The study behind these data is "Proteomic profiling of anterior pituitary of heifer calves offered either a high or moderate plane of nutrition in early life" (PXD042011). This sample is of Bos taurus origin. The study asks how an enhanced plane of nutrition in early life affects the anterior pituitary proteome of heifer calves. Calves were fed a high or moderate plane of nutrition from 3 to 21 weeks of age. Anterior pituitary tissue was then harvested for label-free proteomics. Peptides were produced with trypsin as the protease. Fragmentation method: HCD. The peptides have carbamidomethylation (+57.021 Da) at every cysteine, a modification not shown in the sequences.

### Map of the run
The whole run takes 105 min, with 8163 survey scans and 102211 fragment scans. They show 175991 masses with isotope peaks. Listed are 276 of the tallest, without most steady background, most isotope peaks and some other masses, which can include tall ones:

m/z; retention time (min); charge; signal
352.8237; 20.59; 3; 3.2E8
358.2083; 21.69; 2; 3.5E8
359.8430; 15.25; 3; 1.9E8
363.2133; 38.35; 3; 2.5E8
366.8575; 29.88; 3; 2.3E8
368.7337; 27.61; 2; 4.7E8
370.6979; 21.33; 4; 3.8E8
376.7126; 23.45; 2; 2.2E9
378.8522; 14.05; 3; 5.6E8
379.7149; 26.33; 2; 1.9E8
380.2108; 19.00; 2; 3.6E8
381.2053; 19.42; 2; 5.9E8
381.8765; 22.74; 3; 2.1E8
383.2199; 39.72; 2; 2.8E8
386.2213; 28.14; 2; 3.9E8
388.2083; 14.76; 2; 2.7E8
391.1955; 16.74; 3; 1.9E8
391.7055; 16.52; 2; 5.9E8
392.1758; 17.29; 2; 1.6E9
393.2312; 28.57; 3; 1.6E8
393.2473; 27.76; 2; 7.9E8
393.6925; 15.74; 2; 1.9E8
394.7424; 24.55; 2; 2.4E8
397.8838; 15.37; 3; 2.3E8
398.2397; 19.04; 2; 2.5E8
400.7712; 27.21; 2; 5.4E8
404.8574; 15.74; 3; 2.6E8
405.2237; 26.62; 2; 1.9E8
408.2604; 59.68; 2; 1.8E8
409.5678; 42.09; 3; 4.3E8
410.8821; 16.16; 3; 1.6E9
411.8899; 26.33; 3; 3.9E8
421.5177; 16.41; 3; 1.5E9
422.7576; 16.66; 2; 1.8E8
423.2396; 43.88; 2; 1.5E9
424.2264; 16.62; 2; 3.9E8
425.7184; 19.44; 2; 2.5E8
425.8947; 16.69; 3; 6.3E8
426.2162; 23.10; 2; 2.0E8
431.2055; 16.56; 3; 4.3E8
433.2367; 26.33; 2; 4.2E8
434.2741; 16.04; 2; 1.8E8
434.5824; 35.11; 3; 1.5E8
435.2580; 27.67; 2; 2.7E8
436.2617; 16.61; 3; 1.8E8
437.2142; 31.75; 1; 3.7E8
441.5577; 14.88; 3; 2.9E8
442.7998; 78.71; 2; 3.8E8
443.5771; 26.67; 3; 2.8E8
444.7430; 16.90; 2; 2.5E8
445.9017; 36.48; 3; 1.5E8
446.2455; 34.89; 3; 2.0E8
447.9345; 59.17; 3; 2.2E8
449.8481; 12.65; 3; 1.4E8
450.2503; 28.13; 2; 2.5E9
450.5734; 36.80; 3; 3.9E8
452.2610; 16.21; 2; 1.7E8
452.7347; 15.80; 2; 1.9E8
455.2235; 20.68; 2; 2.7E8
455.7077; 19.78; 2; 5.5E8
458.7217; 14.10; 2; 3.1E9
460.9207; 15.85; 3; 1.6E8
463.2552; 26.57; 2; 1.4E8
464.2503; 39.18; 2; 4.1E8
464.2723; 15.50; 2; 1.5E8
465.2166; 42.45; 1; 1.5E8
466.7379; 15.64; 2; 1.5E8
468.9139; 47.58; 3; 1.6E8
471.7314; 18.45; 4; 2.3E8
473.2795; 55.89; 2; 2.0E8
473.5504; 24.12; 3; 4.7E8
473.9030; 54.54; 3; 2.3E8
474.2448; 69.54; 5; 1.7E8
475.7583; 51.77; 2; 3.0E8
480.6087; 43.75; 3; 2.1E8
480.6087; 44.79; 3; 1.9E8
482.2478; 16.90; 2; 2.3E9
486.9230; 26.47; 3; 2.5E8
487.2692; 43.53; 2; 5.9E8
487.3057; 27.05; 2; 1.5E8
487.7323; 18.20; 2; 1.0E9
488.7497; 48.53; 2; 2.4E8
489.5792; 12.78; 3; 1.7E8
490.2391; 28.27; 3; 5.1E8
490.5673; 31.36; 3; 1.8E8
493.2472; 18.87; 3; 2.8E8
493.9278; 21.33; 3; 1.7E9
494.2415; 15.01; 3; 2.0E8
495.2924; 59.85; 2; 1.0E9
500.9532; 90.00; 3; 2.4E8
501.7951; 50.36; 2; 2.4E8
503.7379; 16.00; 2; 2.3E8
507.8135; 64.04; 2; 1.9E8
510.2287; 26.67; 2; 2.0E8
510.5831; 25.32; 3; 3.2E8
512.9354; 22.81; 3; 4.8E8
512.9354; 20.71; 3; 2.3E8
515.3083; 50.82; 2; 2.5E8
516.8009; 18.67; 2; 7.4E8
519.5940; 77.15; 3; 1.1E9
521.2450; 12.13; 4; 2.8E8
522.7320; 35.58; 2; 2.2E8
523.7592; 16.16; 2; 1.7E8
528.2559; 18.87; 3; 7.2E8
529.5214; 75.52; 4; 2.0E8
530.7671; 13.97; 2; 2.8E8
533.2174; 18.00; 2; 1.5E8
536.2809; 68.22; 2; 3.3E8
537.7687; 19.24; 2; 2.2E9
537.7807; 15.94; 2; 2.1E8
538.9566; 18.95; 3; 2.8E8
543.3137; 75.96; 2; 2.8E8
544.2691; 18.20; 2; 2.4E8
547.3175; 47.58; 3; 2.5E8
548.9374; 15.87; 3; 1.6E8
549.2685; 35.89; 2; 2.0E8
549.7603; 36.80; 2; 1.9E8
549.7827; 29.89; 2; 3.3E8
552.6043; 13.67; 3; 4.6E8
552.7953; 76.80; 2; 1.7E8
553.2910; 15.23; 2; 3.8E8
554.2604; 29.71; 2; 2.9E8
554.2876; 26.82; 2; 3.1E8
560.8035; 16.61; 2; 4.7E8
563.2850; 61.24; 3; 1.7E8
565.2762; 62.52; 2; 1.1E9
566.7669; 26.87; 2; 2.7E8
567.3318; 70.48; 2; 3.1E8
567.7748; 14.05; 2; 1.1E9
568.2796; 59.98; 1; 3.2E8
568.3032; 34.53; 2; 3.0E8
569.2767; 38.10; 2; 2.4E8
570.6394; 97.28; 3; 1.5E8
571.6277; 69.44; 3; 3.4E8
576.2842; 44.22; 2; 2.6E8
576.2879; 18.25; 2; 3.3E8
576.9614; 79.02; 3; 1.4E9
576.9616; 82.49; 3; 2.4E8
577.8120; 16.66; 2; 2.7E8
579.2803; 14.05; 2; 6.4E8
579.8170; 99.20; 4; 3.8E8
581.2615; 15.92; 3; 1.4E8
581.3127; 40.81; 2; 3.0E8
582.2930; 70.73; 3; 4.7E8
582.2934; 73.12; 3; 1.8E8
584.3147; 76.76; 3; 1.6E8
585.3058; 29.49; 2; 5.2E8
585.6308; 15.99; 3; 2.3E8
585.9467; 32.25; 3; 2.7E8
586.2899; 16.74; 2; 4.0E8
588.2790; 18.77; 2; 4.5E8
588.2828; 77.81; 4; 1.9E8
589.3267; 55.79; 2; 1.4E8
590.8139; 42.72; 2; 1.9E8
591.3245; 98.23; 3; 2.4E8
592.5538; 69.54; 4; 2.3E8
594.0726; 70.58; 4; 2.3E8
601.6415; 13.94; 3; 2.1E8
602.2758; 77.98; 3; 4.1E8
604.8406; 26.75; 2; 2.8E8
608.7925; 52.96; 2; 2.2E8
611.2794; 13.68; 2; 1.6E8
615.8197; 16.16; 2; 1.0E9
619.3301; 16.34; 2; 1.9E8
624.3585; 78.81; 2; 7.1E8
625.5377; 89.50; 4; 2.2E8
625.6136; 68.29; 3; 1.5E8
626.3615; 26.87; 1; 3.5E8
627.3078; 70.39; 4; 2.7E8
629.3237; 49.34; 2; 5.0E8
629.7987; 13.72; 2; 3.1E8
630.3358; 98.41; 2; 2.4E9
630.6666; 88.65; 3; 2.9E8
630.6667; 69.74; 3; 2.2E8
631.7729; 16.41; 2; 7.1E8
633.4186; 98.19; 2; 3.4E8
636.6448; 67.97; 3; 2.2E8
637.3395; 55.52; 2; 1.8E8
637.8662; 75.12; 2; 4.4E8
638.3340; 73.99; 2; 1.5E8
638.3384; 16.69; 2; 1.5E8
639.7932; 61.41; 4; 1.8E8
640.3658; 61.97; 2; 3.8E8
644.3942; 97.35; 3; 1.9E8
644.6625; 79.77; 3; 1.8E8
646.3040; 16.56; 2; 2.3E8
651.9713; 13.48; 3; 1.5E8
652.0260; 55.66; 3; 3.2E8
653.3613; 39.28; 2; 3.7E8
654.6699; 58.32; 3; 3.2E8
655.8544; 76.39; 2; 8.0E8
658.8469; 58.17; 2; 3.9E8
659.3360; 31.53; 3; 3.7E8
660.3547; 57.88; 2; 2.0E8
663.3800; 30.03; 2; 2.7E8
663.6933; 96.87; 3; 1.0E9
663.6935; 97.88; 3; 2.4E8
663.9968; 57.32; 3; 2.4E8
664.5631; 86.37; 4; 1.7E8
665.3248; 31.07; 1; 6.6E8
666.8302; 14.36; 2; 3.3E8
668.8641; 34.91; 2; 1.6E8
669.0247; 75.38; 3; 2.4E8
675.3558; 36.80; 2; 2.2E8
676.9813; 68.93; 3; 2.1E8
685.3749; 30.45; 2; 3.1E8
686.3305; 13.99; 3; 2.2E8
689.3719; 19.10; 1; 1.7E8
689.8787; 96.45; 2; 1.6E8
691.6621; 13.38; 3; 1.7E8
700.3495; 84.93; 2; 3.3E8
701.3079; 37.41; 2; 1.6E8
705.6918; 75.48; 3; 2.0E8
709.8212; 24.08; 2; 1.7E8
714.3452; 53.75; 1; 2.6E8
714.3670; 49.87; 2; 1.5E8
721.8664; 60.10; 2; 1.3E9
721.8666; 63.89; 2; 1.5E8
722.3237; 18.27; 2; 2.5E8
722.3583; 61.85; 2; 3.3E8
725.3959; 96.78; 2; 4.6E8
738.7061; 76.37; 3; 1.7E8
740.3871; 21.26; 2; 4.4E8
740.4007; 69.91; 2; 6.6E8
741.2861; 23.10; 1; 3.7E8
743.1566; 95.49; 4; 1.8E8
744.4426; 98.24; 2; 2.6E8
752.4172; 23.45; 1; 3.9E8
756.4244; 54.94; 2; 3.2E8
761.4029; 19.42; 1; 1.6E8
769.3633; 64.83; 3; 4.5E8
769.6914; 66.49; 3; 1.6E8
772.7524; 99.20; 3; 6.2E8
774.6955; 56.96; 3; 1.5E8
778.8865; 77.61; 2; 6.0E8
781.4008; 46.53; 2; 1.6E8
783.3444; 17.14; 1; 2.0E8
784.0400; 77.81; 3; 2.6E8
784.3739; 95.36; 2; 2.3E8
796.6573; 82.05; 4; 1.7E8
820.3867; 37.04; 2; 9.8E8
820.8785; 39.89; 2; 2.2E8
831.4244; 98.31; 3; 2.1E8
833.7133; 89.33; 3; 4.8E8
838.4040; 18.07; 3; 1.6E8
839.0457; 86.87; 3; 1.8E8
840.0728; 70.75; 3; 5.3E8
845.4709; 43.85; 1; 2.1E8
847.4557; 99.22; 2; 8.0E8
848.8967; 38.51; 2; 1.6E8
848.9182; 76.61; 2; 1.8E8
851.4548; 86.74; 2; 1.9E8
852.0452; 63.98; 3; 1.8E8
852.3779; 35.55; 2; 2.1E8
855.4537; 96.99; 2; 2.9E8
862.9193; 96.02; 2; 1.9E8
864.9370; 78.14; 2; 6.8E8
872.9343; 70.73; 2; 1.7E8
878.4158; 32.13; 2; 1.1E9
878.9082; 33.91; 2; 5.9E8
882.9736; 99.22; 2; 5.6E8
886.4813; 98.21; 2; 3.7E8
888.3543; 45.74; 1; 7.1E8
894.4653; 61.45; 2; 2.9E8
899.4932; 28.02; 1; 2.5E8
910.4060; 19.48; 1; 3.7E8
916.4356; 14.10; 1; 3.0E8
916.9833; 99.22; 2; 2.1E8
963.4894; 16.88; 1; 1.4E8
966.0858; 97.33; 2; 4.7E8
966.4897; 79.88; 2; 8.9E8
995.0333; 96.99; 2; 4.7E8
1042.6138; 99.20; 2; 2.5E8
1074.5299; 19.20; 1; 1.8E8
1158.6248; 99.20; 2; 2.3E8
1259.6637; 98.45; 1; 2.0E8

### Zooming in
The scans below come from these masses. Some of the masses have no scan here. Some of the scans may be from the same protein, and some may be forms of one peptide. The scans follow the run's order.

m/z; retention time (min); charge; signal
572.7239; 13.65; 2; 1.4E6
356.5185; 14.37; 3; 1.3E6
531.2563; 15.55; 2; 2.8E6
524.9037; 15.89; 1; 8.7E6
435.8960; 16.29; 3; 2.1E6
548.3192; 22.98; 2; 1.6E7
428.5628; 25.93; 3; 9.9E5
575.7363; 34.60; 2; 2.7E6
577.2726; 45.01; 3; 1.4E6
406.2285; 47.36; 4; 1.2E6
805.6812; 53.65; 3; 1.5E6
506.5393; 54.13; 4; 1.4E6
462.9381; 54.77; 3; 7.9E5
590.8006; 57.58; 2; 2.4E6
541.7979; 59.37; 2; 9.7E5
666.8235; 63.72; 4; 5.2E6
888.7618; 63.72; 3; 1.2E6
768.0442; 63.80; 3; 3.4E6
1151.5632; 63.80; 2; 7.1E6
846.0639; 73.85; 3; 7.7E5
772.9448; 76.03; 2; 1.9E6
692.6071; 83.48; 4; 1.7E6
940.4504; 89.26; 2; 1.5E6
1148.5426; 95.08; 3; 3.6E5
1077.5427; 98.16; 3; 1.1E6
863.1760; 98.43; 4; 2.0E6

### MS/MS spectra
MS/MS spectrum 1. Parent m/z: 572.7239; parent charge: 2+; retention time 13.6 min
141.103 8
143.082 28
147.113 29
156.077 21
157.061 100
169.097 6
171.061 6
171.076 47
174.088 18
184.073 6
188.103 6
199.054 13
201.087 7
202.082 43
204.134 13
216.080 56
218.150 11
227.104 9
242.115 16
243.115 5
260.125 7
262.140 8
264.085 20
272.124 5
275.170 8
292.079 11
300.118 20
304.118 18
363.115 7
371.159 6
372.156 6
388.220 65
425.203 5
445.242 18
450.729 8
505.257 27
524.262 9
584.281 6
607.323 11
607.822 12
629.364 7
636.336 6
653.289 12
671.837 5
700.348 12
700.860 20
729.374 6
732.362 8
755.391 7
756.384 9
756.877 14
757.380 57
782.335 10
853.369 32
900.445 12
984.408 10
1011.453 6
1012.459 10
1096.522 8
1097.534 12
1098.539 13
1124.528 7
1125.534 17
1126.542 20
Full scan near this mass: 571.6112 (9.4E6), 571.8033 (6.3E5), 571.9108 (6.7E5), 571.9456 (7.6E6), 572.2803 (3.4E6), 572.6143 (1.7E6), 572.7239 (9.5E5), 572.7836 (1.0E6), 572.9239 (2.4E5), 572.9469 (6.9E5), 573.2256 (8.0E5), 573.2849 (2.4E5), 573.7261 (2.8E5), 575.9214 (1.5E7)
Shortlist:
1. CMAENNYDK (confidence 90%)
Protein: Coiled-coil-helix-coiled-coil-helix domain-containing protein 7 (CHCHD7, Q17Q91)
Assigned peaks: 147.113 y1; 262.140 y2; 425.203 y3; 653.289 y5; 782.335 y6; 853.369 y7; 984.408 y8; 292.079 b2; 363.115 b3; 264.085 a2

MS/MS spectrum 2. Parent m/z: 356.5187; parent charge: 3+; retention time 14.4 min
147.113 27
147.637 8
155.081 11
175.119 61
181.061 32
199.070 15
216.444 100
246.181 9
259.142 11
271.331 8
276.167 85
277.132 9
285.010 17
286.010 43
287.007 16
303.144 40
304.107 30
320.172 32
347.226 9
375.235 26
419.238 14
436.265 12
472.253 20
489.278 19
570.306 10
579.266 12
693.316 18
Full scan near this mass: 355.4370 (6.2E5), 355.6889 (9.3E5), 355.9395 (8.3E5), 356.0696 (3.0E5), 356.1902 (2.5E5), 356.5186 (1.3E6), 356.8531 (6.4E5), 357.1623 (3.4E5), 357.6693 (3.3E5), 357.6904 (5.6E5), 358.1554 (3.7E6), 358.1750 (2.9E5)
Shortlist:
1. YRVCNVTR (confidence 99%)
Protein: Protein argonaute-2 (AGO2, Q6QME8) (or a close relative)
Assigned peaks: 175.119 y1; 276.167 y2; 375.235 y3; 489.278 y4; 320.172 b2; 419.238 b3; 579.266 b4; 693.316 b5; 259.142 y2-17; 472.253 y4-17; 303.144 b2-17

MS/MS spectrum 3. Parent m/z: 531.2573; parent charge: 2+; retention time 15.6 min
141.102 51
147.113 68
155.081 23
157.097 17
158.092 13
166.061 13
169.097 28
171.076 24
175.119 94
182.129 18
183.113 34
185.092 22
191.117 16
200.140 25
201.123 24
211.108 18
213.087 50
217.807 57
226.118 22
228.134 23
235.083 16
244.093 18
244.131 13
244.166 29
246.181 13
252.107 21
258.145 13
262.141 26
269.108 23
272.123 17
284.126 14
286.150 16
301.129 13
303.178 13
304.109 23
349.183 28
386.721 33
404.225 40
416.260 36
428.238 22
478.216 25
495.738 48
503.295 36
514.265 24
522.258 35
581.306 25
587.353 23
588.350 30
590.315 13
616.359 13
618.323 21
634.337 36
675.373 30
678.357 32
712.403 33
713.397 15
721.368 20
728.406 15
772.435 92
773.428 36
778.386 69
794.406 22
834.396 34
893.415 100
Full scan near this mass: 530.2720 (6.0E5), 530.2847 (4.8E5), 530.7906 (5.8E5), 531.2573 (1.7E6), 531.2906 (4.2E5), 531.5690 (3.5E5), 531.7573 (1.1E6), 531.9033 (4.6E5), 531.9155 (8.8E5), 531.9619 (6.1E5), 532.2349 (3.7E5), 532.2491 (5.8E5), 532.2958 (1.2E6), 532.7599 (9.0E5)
Shortlist:
1. APDGSMVTQR (confidence 99%)
Protein: Pyridoxal kinase (PDXK, Q0II59)
Assigned peaks: 175.119 y1; 303.178 y2; 404.225 y3; 503.295 y4; 634.337 y5; 721.368 y6; 778.386 y7; 893.415 y8; 495.738 y9^2; 169.097 b2; 284.126 b3; 158.092 y1-17; 286.150 y2-17; 141.102 a2

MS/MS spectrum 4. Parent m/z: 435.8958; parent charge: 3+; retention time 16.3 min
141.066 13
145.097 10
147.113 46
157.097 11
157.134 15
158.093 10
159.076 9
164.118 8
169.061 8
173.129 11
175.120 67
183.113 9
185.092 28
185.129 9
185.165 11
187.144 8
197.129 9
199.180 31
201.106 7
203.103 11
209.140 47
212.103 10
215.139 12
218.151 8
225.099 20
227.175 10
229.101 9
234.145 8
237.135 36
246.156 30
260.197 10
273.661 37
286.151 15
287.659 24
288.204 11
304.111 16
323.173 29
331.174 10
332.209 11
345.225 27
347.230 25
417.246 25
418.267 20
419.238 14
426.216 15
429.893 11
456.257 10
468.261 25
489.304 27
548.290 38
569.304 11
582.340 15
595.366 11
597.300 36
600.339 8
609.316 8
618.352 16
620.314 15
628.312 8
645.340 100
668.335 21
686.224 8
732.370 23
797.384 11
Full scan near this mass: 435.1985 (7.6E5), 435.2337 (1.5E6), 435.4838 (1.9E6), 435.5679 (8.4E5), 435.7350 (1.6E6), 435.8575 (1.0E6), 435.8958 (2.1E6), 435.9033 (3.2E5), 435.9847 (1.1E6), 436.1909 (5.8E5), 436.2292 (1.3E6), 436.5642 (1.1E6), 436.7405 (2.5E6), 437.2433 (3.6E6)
Shortlist:
1. HVISHSPMLER (confidence 99%)
Protein: Synaptopodin (SYNPO, E1BA93)
Assigned peaks: 175.120 y1; 417.246 y3; 548.290 y4; 645.340 y5; 323.173 y5^2; 732.370 y6; 237.135 b2; 287.659 b5^2; 331.174 b6^2; 158.093 y1-17; 286.151 y2-18; 628.312 y5-17; 426.216 y7-18^2; 332.209 b3-18; 419.238 b4-18; 209.140 a2; 429.893 parent-18^3

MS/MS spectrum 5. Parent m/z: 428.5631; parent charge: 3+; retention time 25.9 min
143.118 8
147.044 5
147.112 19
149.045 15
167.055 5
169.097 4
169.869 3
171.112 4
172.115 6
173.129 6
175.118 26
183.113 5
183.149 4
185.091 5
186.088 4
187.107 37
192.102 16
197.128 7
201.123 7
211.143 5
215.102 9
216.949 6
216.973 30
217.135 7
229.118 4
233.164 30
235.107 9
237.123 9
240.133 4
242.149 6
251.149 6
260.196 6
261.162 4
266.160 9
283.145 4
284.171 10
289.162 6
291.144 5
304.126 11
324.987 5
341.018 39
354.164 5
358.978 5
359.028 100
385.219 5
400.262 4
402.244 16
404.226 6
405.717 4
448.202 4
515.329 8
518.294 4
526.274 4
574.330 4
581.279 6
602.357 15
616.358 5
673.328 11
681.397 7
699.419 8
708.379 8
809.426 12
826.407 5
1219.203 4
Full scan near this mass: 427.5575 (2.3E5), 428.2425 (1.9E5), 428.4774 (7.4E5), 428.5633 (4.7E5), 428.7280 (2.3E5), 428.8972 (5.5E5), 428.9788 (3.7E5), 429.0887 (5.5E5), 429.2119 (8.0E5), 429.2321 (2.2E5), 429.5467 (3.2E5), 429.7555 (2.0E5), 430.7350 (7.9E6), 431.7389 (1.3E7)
Shortlist:
1. FLDVTSSHIHK (confidence 90%)
Protein: MAP7 domain containing 3 (MAP7D3, F1N469)
Assigned peaks: 147.112 y1; 284.171 y2; 708.379 y6; 809.426 y7; 261.162 b2; 266.160 y2-18; 233.164 a2

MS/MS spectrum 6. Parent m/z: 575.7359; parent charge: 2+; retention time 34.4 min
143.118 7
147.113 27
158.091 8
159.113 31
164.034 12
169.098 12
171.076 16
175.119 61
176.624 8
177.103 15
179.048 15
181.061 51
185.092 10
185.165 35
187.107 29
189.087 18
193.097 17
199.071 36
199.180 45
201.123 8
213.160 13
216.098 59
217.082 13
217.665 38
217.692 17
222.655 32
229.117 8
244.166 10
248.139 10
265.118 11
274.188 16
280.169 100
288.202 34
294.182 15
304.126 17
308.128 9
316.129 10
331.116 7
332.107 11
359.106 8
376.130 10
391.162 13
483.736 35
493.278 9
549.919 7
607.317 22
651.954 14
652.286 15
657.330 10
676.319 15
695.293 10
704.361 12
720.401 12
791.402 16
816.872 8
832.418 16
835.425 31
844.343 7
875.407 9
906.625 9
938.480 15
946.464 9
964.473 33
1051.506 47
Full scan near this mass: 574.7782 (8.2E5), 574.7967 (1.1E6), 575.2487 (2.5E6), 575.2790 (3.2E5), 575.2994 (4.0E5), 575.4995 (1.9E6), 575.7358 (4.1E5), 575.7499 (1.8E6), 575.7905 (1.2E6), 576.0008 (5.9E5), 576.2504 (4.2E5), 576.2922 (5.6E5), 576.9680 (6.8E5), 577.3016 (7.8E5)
Shortlist: no peptide assigned
Several fragments fit a peptide of similar m/z: VSEDLNQAFK/2 at m/z 575.79, with 147.113 y1; 187.107 b2; 294.182 y2; 493.278 y4; 607.317 y5; 720.401 y6; 835.425 y7; 964.473 y8; 1051.506 y9

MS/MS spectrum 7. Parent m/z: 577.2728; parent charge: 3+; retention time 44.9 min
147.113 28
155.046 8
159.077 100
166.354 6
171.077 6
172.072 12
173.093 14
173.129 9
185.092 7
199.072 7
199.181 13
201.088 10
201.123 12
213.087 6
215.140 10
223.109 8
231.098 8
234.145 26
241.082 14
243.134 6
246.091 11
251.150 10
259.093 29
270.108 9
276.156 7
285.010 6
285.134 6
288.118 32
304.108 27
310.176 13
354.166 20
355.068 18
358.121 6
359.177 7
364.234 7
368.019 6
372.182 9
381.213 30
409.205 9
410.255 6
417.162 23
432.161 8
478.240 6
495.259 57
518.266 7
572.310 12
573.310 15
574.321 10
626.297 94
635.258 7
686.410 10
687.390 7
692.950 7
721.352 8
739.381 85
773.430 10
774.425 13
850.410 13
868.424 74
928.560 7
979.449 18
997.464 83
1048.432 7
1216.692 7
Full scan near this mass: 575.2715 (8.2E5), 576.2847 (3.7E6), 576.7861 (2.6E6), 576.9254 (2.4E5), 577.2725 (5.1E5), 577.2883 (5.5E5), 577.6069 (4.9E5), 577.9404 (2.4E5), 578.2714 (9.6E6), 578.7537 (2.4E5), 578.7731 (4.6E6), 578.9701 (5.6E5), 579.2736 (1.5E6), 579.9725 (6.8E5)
Shortlist: no reliable match

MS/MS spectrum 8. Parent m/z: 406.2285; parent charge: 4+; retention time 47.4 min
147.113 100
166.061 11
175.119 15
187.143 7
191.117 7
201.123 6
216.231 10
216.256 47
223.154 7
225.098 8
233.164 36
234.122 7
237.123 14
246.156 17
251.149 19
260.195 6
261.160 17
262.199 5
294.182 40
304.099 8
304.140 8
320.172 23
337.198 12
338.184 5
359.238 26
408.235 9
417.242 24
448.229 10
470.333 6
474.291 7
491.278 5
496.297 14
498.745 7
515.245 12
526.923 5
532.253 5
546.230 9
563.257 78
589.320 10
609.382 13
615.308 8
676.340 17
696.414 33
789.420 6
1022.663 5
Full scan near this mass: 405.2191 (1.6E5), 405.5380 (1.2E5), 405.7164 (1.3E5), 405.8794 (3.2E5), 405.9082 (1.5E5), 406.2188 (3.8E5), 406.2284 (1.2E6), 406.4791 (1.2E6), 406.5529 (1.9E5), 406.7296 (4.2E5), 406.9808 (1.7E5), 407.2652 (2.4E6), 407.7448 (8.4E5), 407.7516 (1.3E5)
Shortlist:
1. RYQDIIHSIHLAR (confidence 99%)
Protein: Tyrosine-protein kinase BAZ1B (BAZ1B, E1B6X6)
Assigned peaks: 175.119 y1; 246.156 y2; 359.238 y3; 496.297 y4; 609.382 y5; 696.414 y6; 417.242 y7^2; 320.172 b2; 448.229 b3; 563.257 b4; 676.340 b5; 789.420 b6; 408.235 y7-18^2; 546.230 b4-17; 498.745 b8-17^2; 201.123 int SI; 223.154 int IH-28; 225.098 int HS; 251.149 int IH; 338.184 int IHS

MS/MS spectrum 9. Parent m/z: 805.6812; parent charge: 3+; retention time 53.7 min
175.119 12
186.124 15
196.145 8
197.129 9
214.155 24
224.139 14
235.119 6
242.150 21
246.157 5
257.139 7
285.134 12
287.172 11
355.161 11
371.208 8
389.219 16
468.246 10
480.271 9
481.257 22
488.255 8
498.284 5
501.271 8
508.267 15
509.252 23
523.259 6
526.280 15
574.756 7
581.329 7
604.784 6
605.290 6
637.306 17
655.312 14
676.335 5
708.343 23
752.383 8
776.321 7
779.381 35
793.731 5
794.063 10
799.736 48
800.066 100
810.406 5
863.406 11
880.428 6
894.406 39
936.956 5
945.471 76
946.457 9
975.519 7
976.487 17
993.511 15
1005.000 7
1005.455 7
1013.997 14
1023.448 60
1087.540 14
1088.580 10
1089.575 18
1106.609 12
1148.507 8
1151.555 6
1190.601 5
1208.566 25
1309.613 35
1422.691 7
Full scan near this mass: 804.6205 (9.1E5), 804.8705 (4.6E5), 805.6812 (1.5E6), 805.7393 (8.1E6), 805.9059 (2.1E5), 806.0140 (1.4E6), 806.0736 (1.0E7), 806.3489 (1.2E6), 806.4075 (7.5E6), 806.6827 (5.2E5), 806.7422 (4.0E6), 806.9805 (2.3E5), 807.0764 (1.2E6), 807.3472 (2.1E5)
Shortlist:
1. GISCMNTTVSESPFQCDPDAAK (confidence 60%)
2. anything else (confidence 40%)
Protein: Inorganic pyrophosphatase (PPA1, P37980), if the peptide is right
Assigned peaks: 501.271 y5; 776.321 y7; 1148.507 y10; 574.756 y10^2
Apparently also in the isolation window: QLFHPEQLITGKEDAANNYAR/3 at m/z 805.74, with 175.119 y1; 242.150 b2; 246.157 y2; 389.219 b3; 523.259 y4; 526.280 b4; 637.306 y5; 708.343 y6; 779.381 y7; 880.428 b7; 894.406 y8; 993.511 b8; 1023.448 y9; 1208.566 y11; 1309.613 y12; 1422.691 y13

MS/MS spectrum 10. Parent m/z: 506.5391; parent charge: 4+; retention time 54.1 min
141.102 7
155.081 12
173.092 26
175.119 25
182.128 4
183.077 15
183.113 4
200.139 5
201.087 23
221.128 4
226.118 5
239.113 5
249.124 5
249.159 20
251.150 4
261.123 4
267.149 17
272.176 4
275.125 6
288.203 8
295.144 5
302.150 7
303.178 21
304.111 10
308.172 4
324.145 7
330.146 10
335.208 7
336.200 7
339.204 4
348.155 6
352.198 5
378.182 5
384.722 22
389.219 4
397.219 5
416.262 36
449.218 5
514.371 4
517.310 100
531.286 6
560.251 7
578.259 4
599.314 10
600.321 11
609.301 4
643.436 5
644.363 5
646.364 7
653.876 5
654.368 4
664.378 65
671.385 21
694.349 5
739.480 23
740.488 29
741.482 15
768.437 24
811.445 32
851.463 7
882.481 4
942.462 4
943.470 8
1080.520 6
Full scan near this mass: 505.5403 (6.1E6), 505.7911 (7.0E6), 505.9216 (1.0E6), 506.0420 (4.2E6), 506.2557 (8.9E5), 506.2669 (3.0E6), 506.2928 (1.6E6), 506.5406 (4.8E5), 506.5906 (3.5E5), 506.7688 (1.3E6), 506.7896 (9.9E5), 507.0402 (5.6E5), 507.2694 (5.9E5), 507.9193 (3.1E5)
Shortlist:
1. LYSEVHLTLAKPPSVVNR (confidence 60%)
2. anything else (confidence 40%)
Protein: Synaptopodin (SYNPO, E1BA93), if the peptide is right
Assigned peaks: 175.119 y1; 671.385 y6; 768.437 y7; 384.722 y7^2; 249.159 a2
Apparently also in the isolation window: EAFFTIQR/2 at m/z 506.27, with 201.087 b2; 303.178 y2; 348.155 b3; 416.262 y3; 517.310 y4; 664.378 y5; 811.445 y6; 882.481 y7

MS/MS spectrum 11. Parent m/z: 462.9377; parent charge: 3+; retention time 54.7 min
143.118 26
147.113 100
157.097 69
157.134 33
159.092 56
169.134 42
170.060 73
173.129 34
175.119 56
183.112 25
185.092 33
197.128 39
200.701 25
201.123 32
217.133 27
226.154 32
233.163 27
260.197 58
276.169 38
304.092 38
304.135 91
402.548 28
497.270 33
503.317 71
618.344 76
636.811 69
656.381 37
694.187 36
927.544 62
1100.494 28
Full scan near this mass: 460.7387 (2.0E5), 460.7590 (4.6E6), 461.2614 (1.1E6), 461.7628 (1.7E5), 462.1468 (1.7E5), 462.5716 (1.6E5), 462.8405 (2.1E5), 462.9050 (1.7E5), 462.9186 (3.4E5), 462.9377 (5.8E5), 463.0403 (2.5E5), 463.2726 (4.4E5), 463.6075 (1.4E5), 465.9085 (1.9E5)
Shortlist:
1. SPFKPVIDGSVLK (confidence 99%)
Protein: MAP7 domain containing 3 (MAP7D3, F1N469)
Assigned peaks: 147.113 y1; 260.197 y2; 503.317 y5; 618.344 y6; 927.544 y9; 185.092 b2; 656.381 b6; 157.097 a2

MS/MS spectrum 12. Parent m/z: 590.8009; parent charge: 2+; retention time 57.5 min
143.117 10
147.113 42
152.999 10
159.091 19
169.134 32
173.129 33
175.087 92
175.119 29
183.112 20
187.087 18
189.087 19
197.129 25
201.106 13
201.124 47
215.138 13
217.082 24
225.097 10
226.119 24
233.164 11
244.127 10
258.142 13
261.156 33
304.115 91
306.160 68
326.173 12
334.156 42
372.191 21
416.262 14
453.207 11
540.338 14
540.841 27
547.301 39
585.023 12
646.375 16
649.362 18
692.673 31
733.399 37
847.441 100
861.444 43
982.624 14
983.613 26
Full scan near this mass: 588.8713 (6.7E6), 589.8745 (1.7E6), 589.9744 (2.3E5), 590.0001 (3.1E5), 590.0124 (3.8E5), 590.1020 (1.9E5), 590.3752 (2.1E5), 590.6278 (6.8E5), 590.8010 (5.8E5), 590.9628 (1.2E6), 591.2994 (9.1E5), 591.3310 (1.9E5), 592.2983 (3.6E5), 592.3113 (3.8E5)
Shortlist:
1. FWNSVMIQR (confidence 99%)
Protein: Coiled-coil-helix-coiled-coil-helix domain-containing protein 7 (CHCHD7, Q17Q91)
Assigned peaks: 175.119 y1; 416.262 y3; 547.301 y4; 646.375 y5; 733.399 y6; 847.441 y7; 334.156 b2; 306.160 a2; 159.091 immonium W

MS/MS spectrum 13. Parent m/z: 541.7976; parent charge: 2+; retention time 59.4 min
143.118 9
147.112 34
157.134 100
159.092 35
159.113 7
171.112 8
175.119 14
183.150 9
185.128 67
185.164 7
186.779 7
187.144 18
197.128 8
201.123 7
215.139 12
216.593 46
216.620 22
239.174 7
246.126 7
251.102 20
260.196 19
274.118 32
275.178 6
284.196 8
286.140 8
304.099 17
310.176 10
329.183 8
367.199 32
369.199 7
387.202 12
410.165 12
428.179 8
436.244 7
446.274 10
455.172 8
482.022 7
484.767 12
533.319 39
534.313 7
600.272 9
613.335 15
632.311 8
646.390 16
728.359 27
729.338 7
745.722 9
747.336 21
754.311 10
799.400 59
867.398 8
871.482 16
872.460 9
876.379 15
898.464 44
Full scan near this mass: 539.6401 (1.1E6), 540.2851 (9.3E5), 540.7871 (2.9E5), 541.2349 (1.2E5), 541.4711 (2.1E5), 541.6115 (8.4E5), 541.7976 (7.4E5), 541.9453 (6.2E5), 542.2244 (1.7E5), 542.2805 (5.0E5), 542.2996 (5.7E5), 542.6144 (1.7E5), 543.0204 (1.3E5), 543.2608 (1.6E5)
Shortlist:
1. ALVADFVGYK (confidence 99%)
Protein: Bcl-2-like protein 2 (BCL2L2, Q1RMX3)
Assigned peaks: 147.112 y1; 310.176 y2; 367.199 y3; 613.335 y5; 728.359 y6; 799.400 y7; 898.464 y8; 185.128 b2; 284.196 b3; 157.134 a2; 143.118 int VA-28; 171.112 int VA; 286.140 int VAD

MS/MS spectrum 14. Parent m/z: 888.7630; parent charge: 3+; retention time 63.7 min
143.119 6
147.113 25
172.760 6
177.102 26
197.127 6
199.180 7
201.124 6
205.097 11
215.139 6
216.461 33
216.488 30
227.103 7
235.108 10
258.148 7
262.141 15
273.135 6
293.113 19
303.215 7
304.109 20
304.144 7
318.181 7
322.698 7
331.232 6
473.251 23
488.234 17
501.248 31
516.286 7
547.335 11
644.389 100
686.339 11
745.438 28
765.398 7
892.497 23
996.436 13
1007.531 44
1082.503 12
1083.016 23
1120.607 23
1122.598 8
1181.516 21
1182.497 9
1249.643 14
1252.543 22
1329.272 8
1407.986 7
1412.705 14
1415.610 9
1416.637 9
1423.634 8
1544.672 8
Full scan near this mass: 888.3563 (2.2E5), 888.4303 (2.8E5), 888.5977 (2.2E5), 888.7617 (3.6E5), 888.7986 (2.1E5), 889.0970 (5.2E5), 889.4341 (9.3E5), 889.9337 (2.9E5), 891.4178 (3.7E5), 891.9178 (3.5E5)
Shortlist:
1. VTYHPDGPEGQAYEIDFTPPFRK (confidence 99%)
Protein: Lysine--tRNA ligase (KARS1, F1MMK8)
Assigned peaks: 147.113 y1; 303.215 y2; 547.335 y4; 644.389 y5; 322.698 y5^2; 745.438 y6; 892.497 y7; 1007.531 y8; 1120.607 y9; 1249.643 y10; 1412.705 y11; 1082.503 y19^2; 201.124 b2; 501.248 b4; 996.436 b9; 1181.516 b11; 1252.543 b12; 1415.610 b13; 1544.672 b14; 473.251 a4; 227.103 int PE; 235.108 int AY; 293.113 int YE

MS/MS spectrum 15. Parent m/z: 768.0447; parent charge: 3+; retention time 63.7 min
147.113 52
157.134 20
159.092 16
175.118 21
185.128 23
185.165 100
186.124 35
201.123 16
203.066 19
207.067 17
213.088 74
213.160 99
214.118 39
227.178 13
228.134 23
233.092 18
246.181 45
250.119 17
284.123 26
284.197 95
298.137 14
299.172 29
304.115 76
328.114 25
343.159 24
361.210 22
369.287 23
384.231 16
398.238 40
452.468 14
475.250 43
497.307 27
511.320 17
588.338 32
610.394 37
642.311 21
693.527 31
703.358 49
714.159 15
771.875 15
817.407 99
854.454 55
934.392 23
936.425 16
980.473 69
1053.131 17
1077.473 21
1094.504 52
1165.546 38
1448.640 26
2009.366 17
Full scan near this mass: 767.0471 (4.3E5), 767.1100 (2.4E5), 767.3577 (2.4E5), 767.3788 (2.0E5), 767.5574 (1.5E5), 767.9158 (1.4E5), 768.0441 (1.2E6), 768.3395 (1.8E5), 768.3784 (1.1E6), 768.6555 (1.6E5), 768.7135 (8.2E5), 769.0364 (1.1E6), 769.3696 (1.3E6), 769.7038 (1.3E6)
Shortlist:
1. VIAINVEDPDAANYNDINDVK (confidence 99%)
Protein: Inorganic pyrophosphatase (PPA1, P37980)
Assigned peaks: 147.113 y1; 246.181 y2; 361.210 y3; 475.250 y4; 588.338 y5; 703.358 y6; 817.407 y7; 980.473 y8; 1094.504 y9; 1165.546 y10; 1448.640 y13; 213.160 b2; 284.197 b3; 511.320 b5; 610.394 b6; 854.454 b8; 1077.473 y9-17; 185.165 a2; 157.134 int IA-28; 185.128 int IA; 186.124 int NV-28; 213.088 int DP; 214.118 int NV; 228.134 int IN; 284.123 int PDA; 299.172 int AIN; 328.114 int DPD; 343.159 int NVE; 398.238 int AINV

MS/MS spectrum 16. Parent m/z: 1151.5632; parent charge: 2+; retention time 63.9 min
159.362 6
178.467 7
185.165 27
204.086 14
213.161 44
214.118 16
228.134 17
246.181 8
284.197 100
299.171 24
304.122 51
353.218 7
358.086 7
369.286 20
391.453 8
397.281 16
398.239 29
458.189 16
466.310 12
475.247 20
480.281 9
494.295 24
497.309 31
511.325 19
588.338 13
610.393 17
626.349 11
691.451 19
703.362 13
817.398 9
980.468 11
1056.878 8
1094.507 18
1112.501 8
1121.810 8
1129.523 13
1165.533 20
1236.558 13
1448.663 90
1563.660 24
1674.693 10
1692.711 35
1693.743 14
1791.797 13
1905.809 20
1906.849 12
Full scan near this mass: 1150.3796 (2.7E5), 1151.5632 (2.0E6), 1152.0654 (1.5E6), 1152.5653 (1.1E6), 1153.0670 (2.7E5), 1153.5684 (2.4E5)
Same neutral mass as scan 15, at another charge and at about the same time. Shared peaks include scan 15's y4, y5, y6, y7, y8, y9, y10 and y13.
Shortlist:
1. VIAINVEDPDAANYNDINDVK (confidence 99%)
Protein: Inorganic pyrophosphatase (PPA1, P37980)
Assigned peaks: 246.181 y2; 475.247 y4; 588.338 y5; 703.362 y6; 817.398 y7; 980.468 y8; 1094.507 y9; 1165.533 y10; 1448.663 y13; 1692.711 y15; 1791.797 y16; 213.161 b2; 284.197 b3; 397.281 b4; 511.325 b5; 610.393 b6; 1674.693 y15-18; 494.295 b5-17; 185.165 a2; 369.286 a4; 214.118 int NV; 228.134 int IN; 299.171 int AIN; 398.239 int AINV; 458.189 int NVED

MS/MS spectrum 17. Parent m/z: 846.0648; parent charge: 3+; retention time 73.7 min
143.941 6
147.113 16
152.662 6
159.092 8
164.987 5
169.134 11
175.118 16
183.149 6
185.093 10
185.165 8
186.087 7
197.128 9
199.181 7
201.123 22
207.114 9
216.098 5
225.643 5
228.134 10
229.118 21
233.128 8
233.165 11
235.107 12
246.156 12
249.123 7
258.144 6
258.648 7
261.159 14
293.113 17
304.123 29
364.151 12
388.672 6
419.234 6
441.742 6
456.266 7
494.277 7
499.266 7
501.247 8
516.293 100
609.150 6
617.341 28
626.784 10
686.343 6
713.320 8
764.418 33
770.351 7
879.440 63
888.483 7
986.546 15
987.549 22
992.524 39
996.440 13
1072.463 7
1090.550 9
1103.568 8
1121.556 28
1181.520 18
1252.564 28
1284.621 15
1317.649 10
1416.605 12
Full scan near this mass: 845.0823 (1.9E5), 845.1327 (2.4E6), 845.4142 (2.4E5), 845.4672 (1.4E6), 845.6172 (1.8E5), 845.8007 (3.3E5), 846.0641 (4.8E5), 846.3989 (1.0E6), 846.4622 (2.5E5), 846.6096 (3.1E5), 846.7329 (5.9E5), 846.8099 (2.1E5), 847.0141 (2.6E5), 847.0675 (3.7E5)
Against scan 14, the neutral mass is about 128.09 Da lighter. The peaks in common include scan 14's b2, b4, b9, b11 and b12. Shifted by that mass, divided by the ion's charge: that scan's y2 to 175.118 (y1 here), y4 to 419.234 (y3 here), y5 to 516.293 (y4 here), y5^2 to 258.648 (y4^2 here), y6 to 617.341 (y5 here).
Shortlist:
1. VTYHPDGPEGQAYEIDFTPPFR (confidence 99%)
Protein: Lysine--tRNA ligase (KARS1, F1MMK8)
Assigned peaks: 175.118 y1; 419.234 y3; 516.293 y4; 258.648 y4^2; 617.341 y5; 764.418 y6; 879.440 y7; 992.524 y8; 1121.556 y9; 1284.621 y10; 201.123 b2; 501.247 b4; 713.320 b6; 770.351 b7; 996.440 b9; 1181.520 b11; 1252.564 b12; 626.784 b12^2; 499.266 y4-17; 1103.568 y9-18; 186.087 int GQ; 207.114 int AY-28; 229.118 int ID; 235.107 int AY; 249.123 int FT; 293.113 int YE; 364.151 int AYE

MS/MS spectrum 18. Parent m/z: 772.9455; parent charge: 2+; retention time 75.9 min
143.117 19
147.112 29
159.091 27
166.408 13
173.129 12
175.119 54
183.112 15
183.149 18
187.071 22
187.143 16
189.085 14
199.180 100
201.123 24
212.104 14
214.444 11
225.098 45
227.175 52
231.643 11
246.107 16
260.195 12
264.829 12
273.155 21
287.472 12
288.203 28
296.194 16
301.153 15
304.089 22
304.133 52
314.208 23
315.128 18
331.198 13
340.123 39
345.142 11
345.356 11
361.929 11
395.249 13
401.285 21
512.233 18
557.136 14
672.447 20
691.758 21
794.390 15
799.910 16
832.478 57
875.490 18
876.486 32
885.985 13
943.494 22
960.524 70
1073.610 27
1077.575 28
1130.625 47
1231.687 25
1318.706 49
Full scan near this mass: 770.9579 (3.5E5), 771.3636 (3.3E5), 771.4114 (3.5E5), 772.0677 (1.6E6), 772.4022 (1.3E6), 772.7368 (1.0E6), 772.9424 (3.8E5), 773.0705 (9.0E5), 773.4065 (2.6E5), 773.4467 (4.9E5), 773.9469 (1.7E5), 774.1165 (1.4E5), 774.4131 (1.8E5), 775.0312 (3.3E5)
Shortlist:
1. LLSTGLQCSALLLR (confidence 99%)
Protein: Cysteine sulfinic acid decarboxylase (CSAD, A0AAA9T8U5)
Assigned peaks: 175.119 y1; 288.203 y2; 401.285 y3; 672.447 y6; 832.478 y7; 960.524 y8; 1073.610 y9; 1130.625 y10; 1231.687 y11; 1318.706 y12; 227.175 b2; 314.208 b3; 943.494 y8-17; 296.194 b3-18; 199.180 a2; 173.129 int LS-28; 183.112 int LS-18; 189.085 int ST; 201.123 int LS; 246.107 int STG

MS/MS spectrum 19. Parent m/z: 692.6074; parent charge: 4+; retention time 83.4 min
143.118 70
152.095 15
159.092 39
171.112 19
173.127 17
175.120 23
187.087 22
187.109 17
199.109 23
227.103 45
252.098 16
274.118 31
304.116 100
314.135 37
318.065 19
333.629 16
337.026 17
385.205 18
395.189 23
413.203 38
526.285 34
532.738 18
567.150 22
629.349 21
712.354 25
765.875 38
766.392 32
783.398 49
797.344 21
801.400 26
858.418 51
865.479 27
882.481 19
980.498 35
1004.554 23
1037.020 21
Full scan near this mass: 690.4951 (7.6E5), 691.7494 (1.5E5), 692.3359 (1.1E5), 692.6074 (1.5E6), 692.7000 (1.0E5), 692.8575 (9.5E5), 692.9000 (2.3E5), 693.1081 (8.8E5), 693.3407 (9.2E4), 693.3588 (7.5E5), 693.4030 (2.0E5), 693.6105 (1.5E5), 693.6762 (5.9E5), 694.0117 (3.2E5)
Shortlist:
1. GLPESVIWAVNAGGEAHVDVHGIHFR (confidence 90%)
Protein: Malectin (MLEC, A0AAA9TDE9)
Assigned peaks: 175.120 y1; 629.349 y5; 865.479 y7; 980.498 y8; 765.875 y14^2; 801.400 y15^2; 858.418 y16^2; 171.112 b2; 882.481 b8; 143.118 a2; 314.135 int PES; 413.203 int PESV; 526.285 int PESVI; 159.092 immonium W

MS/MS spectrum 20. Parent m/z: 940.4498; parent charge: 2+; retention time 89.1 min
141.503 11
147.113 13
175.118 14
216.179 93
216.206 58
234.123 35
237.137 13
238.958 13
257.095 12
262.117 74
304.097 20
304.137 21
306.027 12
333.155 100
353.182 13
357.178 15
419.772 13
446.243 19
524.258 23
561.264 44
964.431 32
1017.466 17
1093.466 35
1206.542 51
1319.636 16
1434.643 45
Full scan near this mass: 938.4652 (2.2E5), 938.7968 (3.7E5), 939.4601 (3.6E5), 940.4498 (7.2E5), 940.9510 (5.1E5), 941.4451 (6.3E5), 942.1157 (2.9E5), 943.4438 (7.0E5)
Shortlist:
1. NFAIDIIESTHDYWR (confidence 99%)
Protein: Inorganic pyrophosphatase (PPA1, P37980)
Assigned peaks: 175.118 y1; 524.258 y3; 964.431 y7; 1093.466 y8; 1206.542 y9; 1319.636 y10; 1434.643 y11; 262.117 b2; 333.155 b3; 446.243 b4; 561.264 b5; 234.123 a2

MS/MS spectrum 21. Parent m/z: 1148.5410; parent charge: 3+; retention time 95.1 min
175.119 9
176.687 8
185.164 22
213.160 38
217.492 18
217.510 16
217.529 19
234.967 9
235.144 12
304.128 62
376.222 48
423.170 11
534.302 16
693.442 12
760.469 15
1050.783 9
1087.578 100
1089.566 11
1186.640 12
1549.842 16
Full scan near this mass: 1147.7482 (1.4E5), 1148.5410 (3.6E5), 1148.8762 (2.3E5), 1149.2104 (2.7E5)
Shortlist:
1. LVYVCDPVMGDQRDGEGAMYVPDDLLPVYR at M+1 (confidence 60%)
2. anything else (confidence 40%)
Protein: Pyridoxal kinase (PDXK, Q0II59), if the peptide is right
Assigned peaks: 175.119 y1; 534.302 y4; 760.469 y6; 1087.578 y9; 1186.640 y10; 213.160 b2; 376.222 b3; 185.164 a2; 423.170 int YVC

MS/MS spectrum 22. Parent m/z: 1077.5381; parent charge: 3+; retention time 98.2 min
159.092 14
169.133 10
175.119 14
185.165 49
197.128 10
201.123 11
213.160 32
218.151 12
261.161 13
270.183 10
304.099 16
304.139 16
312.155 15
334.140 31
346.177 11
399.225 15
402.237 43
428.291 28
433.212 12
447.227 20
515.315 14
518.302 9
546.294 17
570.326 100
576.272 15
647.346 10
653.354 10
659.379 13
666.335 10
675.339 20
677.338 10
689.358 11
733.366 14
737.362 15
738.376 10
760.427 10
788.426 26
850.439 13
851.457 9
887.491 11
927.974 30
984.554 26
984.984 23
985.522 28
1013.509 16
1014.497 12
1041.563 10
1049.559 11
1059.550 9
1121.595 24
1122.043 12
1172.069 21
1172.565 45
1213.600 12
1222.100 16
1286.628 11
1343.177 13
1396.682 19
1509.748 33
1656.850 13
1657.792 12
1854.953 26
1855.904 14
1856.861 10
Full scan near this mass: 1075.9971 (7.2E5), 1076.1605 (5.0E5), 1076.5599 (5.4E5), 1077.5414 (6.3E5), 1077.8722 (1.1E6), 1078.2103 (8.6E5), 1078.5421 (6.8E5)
Shortlist:
1. LVGEFLEVTCIN[+0.9840]PTFICDHPQIMSPLAK (confidence 90%)
Protein: Lysine--tRNA ligase (KARS1, F1MMK8)
Assigned peaks: 218.151 y2; 428.291 y4; 515.315 y5; 984.554 y9; 1121.595 y10; 1396.682 y12; 1509.748 y13; 1656.850 y14; 1854.953 y16; 927.974 y16^2; 1122.043 y19^2; 1222.100 y21^2; 1286.628 y22^2; 1343.177 y23^2; 213.160 b2; 270.183 b3; 399.225 b4; 546.294 b5; 659.379 b6; 788.426 b7; 887.491 b8; 1172.565 b20^2; 201.123 y2-17; 1213.600 y21-17^2; 185.165 a2; 518.302 a5; 760.427 a7; 261.161 int FL; 334.140 int GEF; 346.177 int PTF; 433.212 int VGEF; 447.227 int GEFL

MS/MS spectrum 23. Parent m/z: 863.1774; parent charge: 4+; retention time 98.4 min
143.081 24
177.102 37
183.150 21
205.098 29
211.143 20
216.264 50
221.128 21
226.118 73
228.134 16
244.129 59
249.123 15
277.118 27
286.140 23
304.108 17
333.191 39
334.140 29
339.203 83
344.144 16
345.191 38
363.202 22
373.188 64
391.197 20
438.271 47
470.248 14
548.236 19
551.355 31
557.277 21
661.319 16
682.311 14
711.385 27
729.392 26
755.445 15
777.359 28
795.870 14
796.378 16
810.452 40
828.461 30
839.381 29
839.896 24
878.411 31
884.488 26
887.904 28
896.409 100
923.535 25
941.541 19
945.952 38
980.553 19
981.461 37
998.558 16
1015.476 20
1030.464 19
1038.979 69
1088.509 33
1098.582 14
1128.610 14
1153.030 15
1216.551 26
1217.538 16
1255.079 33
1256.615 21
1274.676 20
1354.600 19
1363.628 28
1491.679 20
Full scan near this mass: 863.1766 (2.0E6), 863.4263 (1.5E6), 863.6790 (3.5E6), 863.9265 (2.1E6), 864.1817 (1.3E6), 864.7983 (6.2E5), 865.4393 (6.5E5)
Shortlist:
1. AATFPLQVLGFEVDAVNSVQFSNHTGYSHWK (confidence 99%)
Protein: Pyridoxal kinase (PDXK, Q0II59)
Assigned peaks: 333.191 y2; 470.248 y3; 557.277 y4; 777.359 y6; 878.411 y7; 1015.476 y8; 1216.551 y10; 1363.628 y11; 682.311 y11^2; 1491.679 y12; 795.870 y13^2; 839.381 y14^2; 896.409 y15^2; 945.952 y16^2; 981.461 y17^2; 1038.979 y18^2; 1088.509 y19^2; 1153.030 y20^2; 1255.079 y22^2; 143.081 b2; 244.129 b3; 391.197 b4; 729.392 b7; 828.461 b8; 941.541 b9; 998.558 b10; 1274.676 b12; 887.904 y15-17^2; 1030.464 y18-17^2; 226.118 b3-18; 373.188 b4-18; 711.385 b7-18; 810.452 b8-18; 923.535 b9-18; 980.553 b10-18; 1128.610 b11-17; 363.202 a4; 177.102 int GF-28; 183.150 int PL-28; 205.098 int GF; 211.143 int PL; 221.128 int TF-28; 228.134 int QV; 249.123 int TF; 277.118 int FE; 286.140 int VDA; 334.140 int GFE; 339.203 int PLQ; 344.144 int EVD; 438.271 int PLQV; 551.355 int PLQVL; 796.378 y13^2 M+1

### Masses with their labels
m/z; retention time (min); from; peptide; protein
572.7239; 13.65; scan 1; CMAENNYDK; CHCHD7
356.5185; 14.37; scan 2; YRVCNVTR; AGO2 (or a close relative)
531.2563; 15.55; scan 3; APDGSMVTQR; PDXK
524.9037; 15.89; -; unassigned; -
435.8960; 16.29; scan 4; HVISHSPMLER; SYNPO
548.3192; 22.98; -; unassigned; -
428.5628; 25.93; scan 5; FLDVTSSHIHK; MAP7D3
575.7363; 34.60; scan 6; unassigned; -
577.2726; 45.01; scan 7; unassigned; -
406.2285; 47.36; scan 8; RYQDIIHSIHLAR; BAZ1B
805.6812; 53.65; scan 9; GISCMNTTVSESPFQCDPDAAK (uncertain); PPA1, if the peptide is right
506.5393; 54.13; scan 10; LYSEVHLTLAKPPSVVNR (uncertain); SYNPO, if the peptide is right
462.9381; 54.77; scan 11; SPFKPVIDGSVLK; MAP7D3
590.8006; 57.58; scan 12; FWNSVMIQR; CHCHD7
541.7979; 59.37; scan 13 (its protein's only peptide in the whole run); ALVADFVGYK; BCL2L2 (rests on one peptide)
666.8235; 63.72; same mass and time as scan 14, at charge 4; VTYHPDGPEGQAYEIDFTPPFRK; KARS1
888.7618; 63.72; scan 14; VTYHPDGPEGQAYEIDFTPPFRK; KARS1
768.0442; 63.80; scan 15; VIAINVEDPDAANYNDINDVK; PPA1
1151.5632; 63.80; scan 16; VIAINVEDPDAANYNDINDVK; PPA1
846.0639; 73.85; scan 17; VTYHPDGPEGQAYEIDFTPPFR; KARS1
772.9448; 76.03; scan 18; LLSTGLQCSALLLR; CSAD
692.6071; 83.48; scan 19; GLPESVIWAVNAGGEAHVDVHGIHFR; MLEC
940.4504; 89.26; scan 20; NFAIDIIESTHDYWR; PPA1
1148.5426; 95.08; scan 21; LVYVCDPVMGDQRDGEGAMYVPDDLLPVYR at M+1 (uncertain); PDXK, if the peptide is right
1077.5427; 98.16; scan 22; LVGEFLEVTCIN[+0.9840]PTFICDHPQIMSPLAK; KARS1
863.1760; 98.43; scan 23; AATFPLQVLGFEVDAVNSVQFSNHTGYSHWK; PDXK

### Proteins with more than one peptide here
- Scans 1 and 12: 2 peptides of Coiled-coil-helix-coiled-coil-helix domain-containing protein 7 (CHCHD7, Q17Q91). These scans cover residues 26-34 and 50-58 of its 85 residues.
- Scans 3 and 23: 2 peptides of Pyridoxal kinase (PDXK, Q0II59). These scans cover residues 23-53 and 209-218 of its 312 residues. Scan 21 may belong here too.
- Scans 5 and 11: 2 peptides of MAP7 domain containing 3 (MAP7D3, F1N469). These scans cover residues 71-83 and 719-729 of its 762 residues.
- Scans 14, 17 and 22: 3 peptides of Lysine--tRNA ligase (KARS1, F1MMK8). These scans cover residues 551-573 and 627-654 of its 777 residues.
- Scans 15, 16 and 20: 2 peptides of Inorganic pyrophosphatase (PPA1, P37980). These scans cover residues 156-176 and 214-228 of its 289 residues. Scan 9 may belong here too.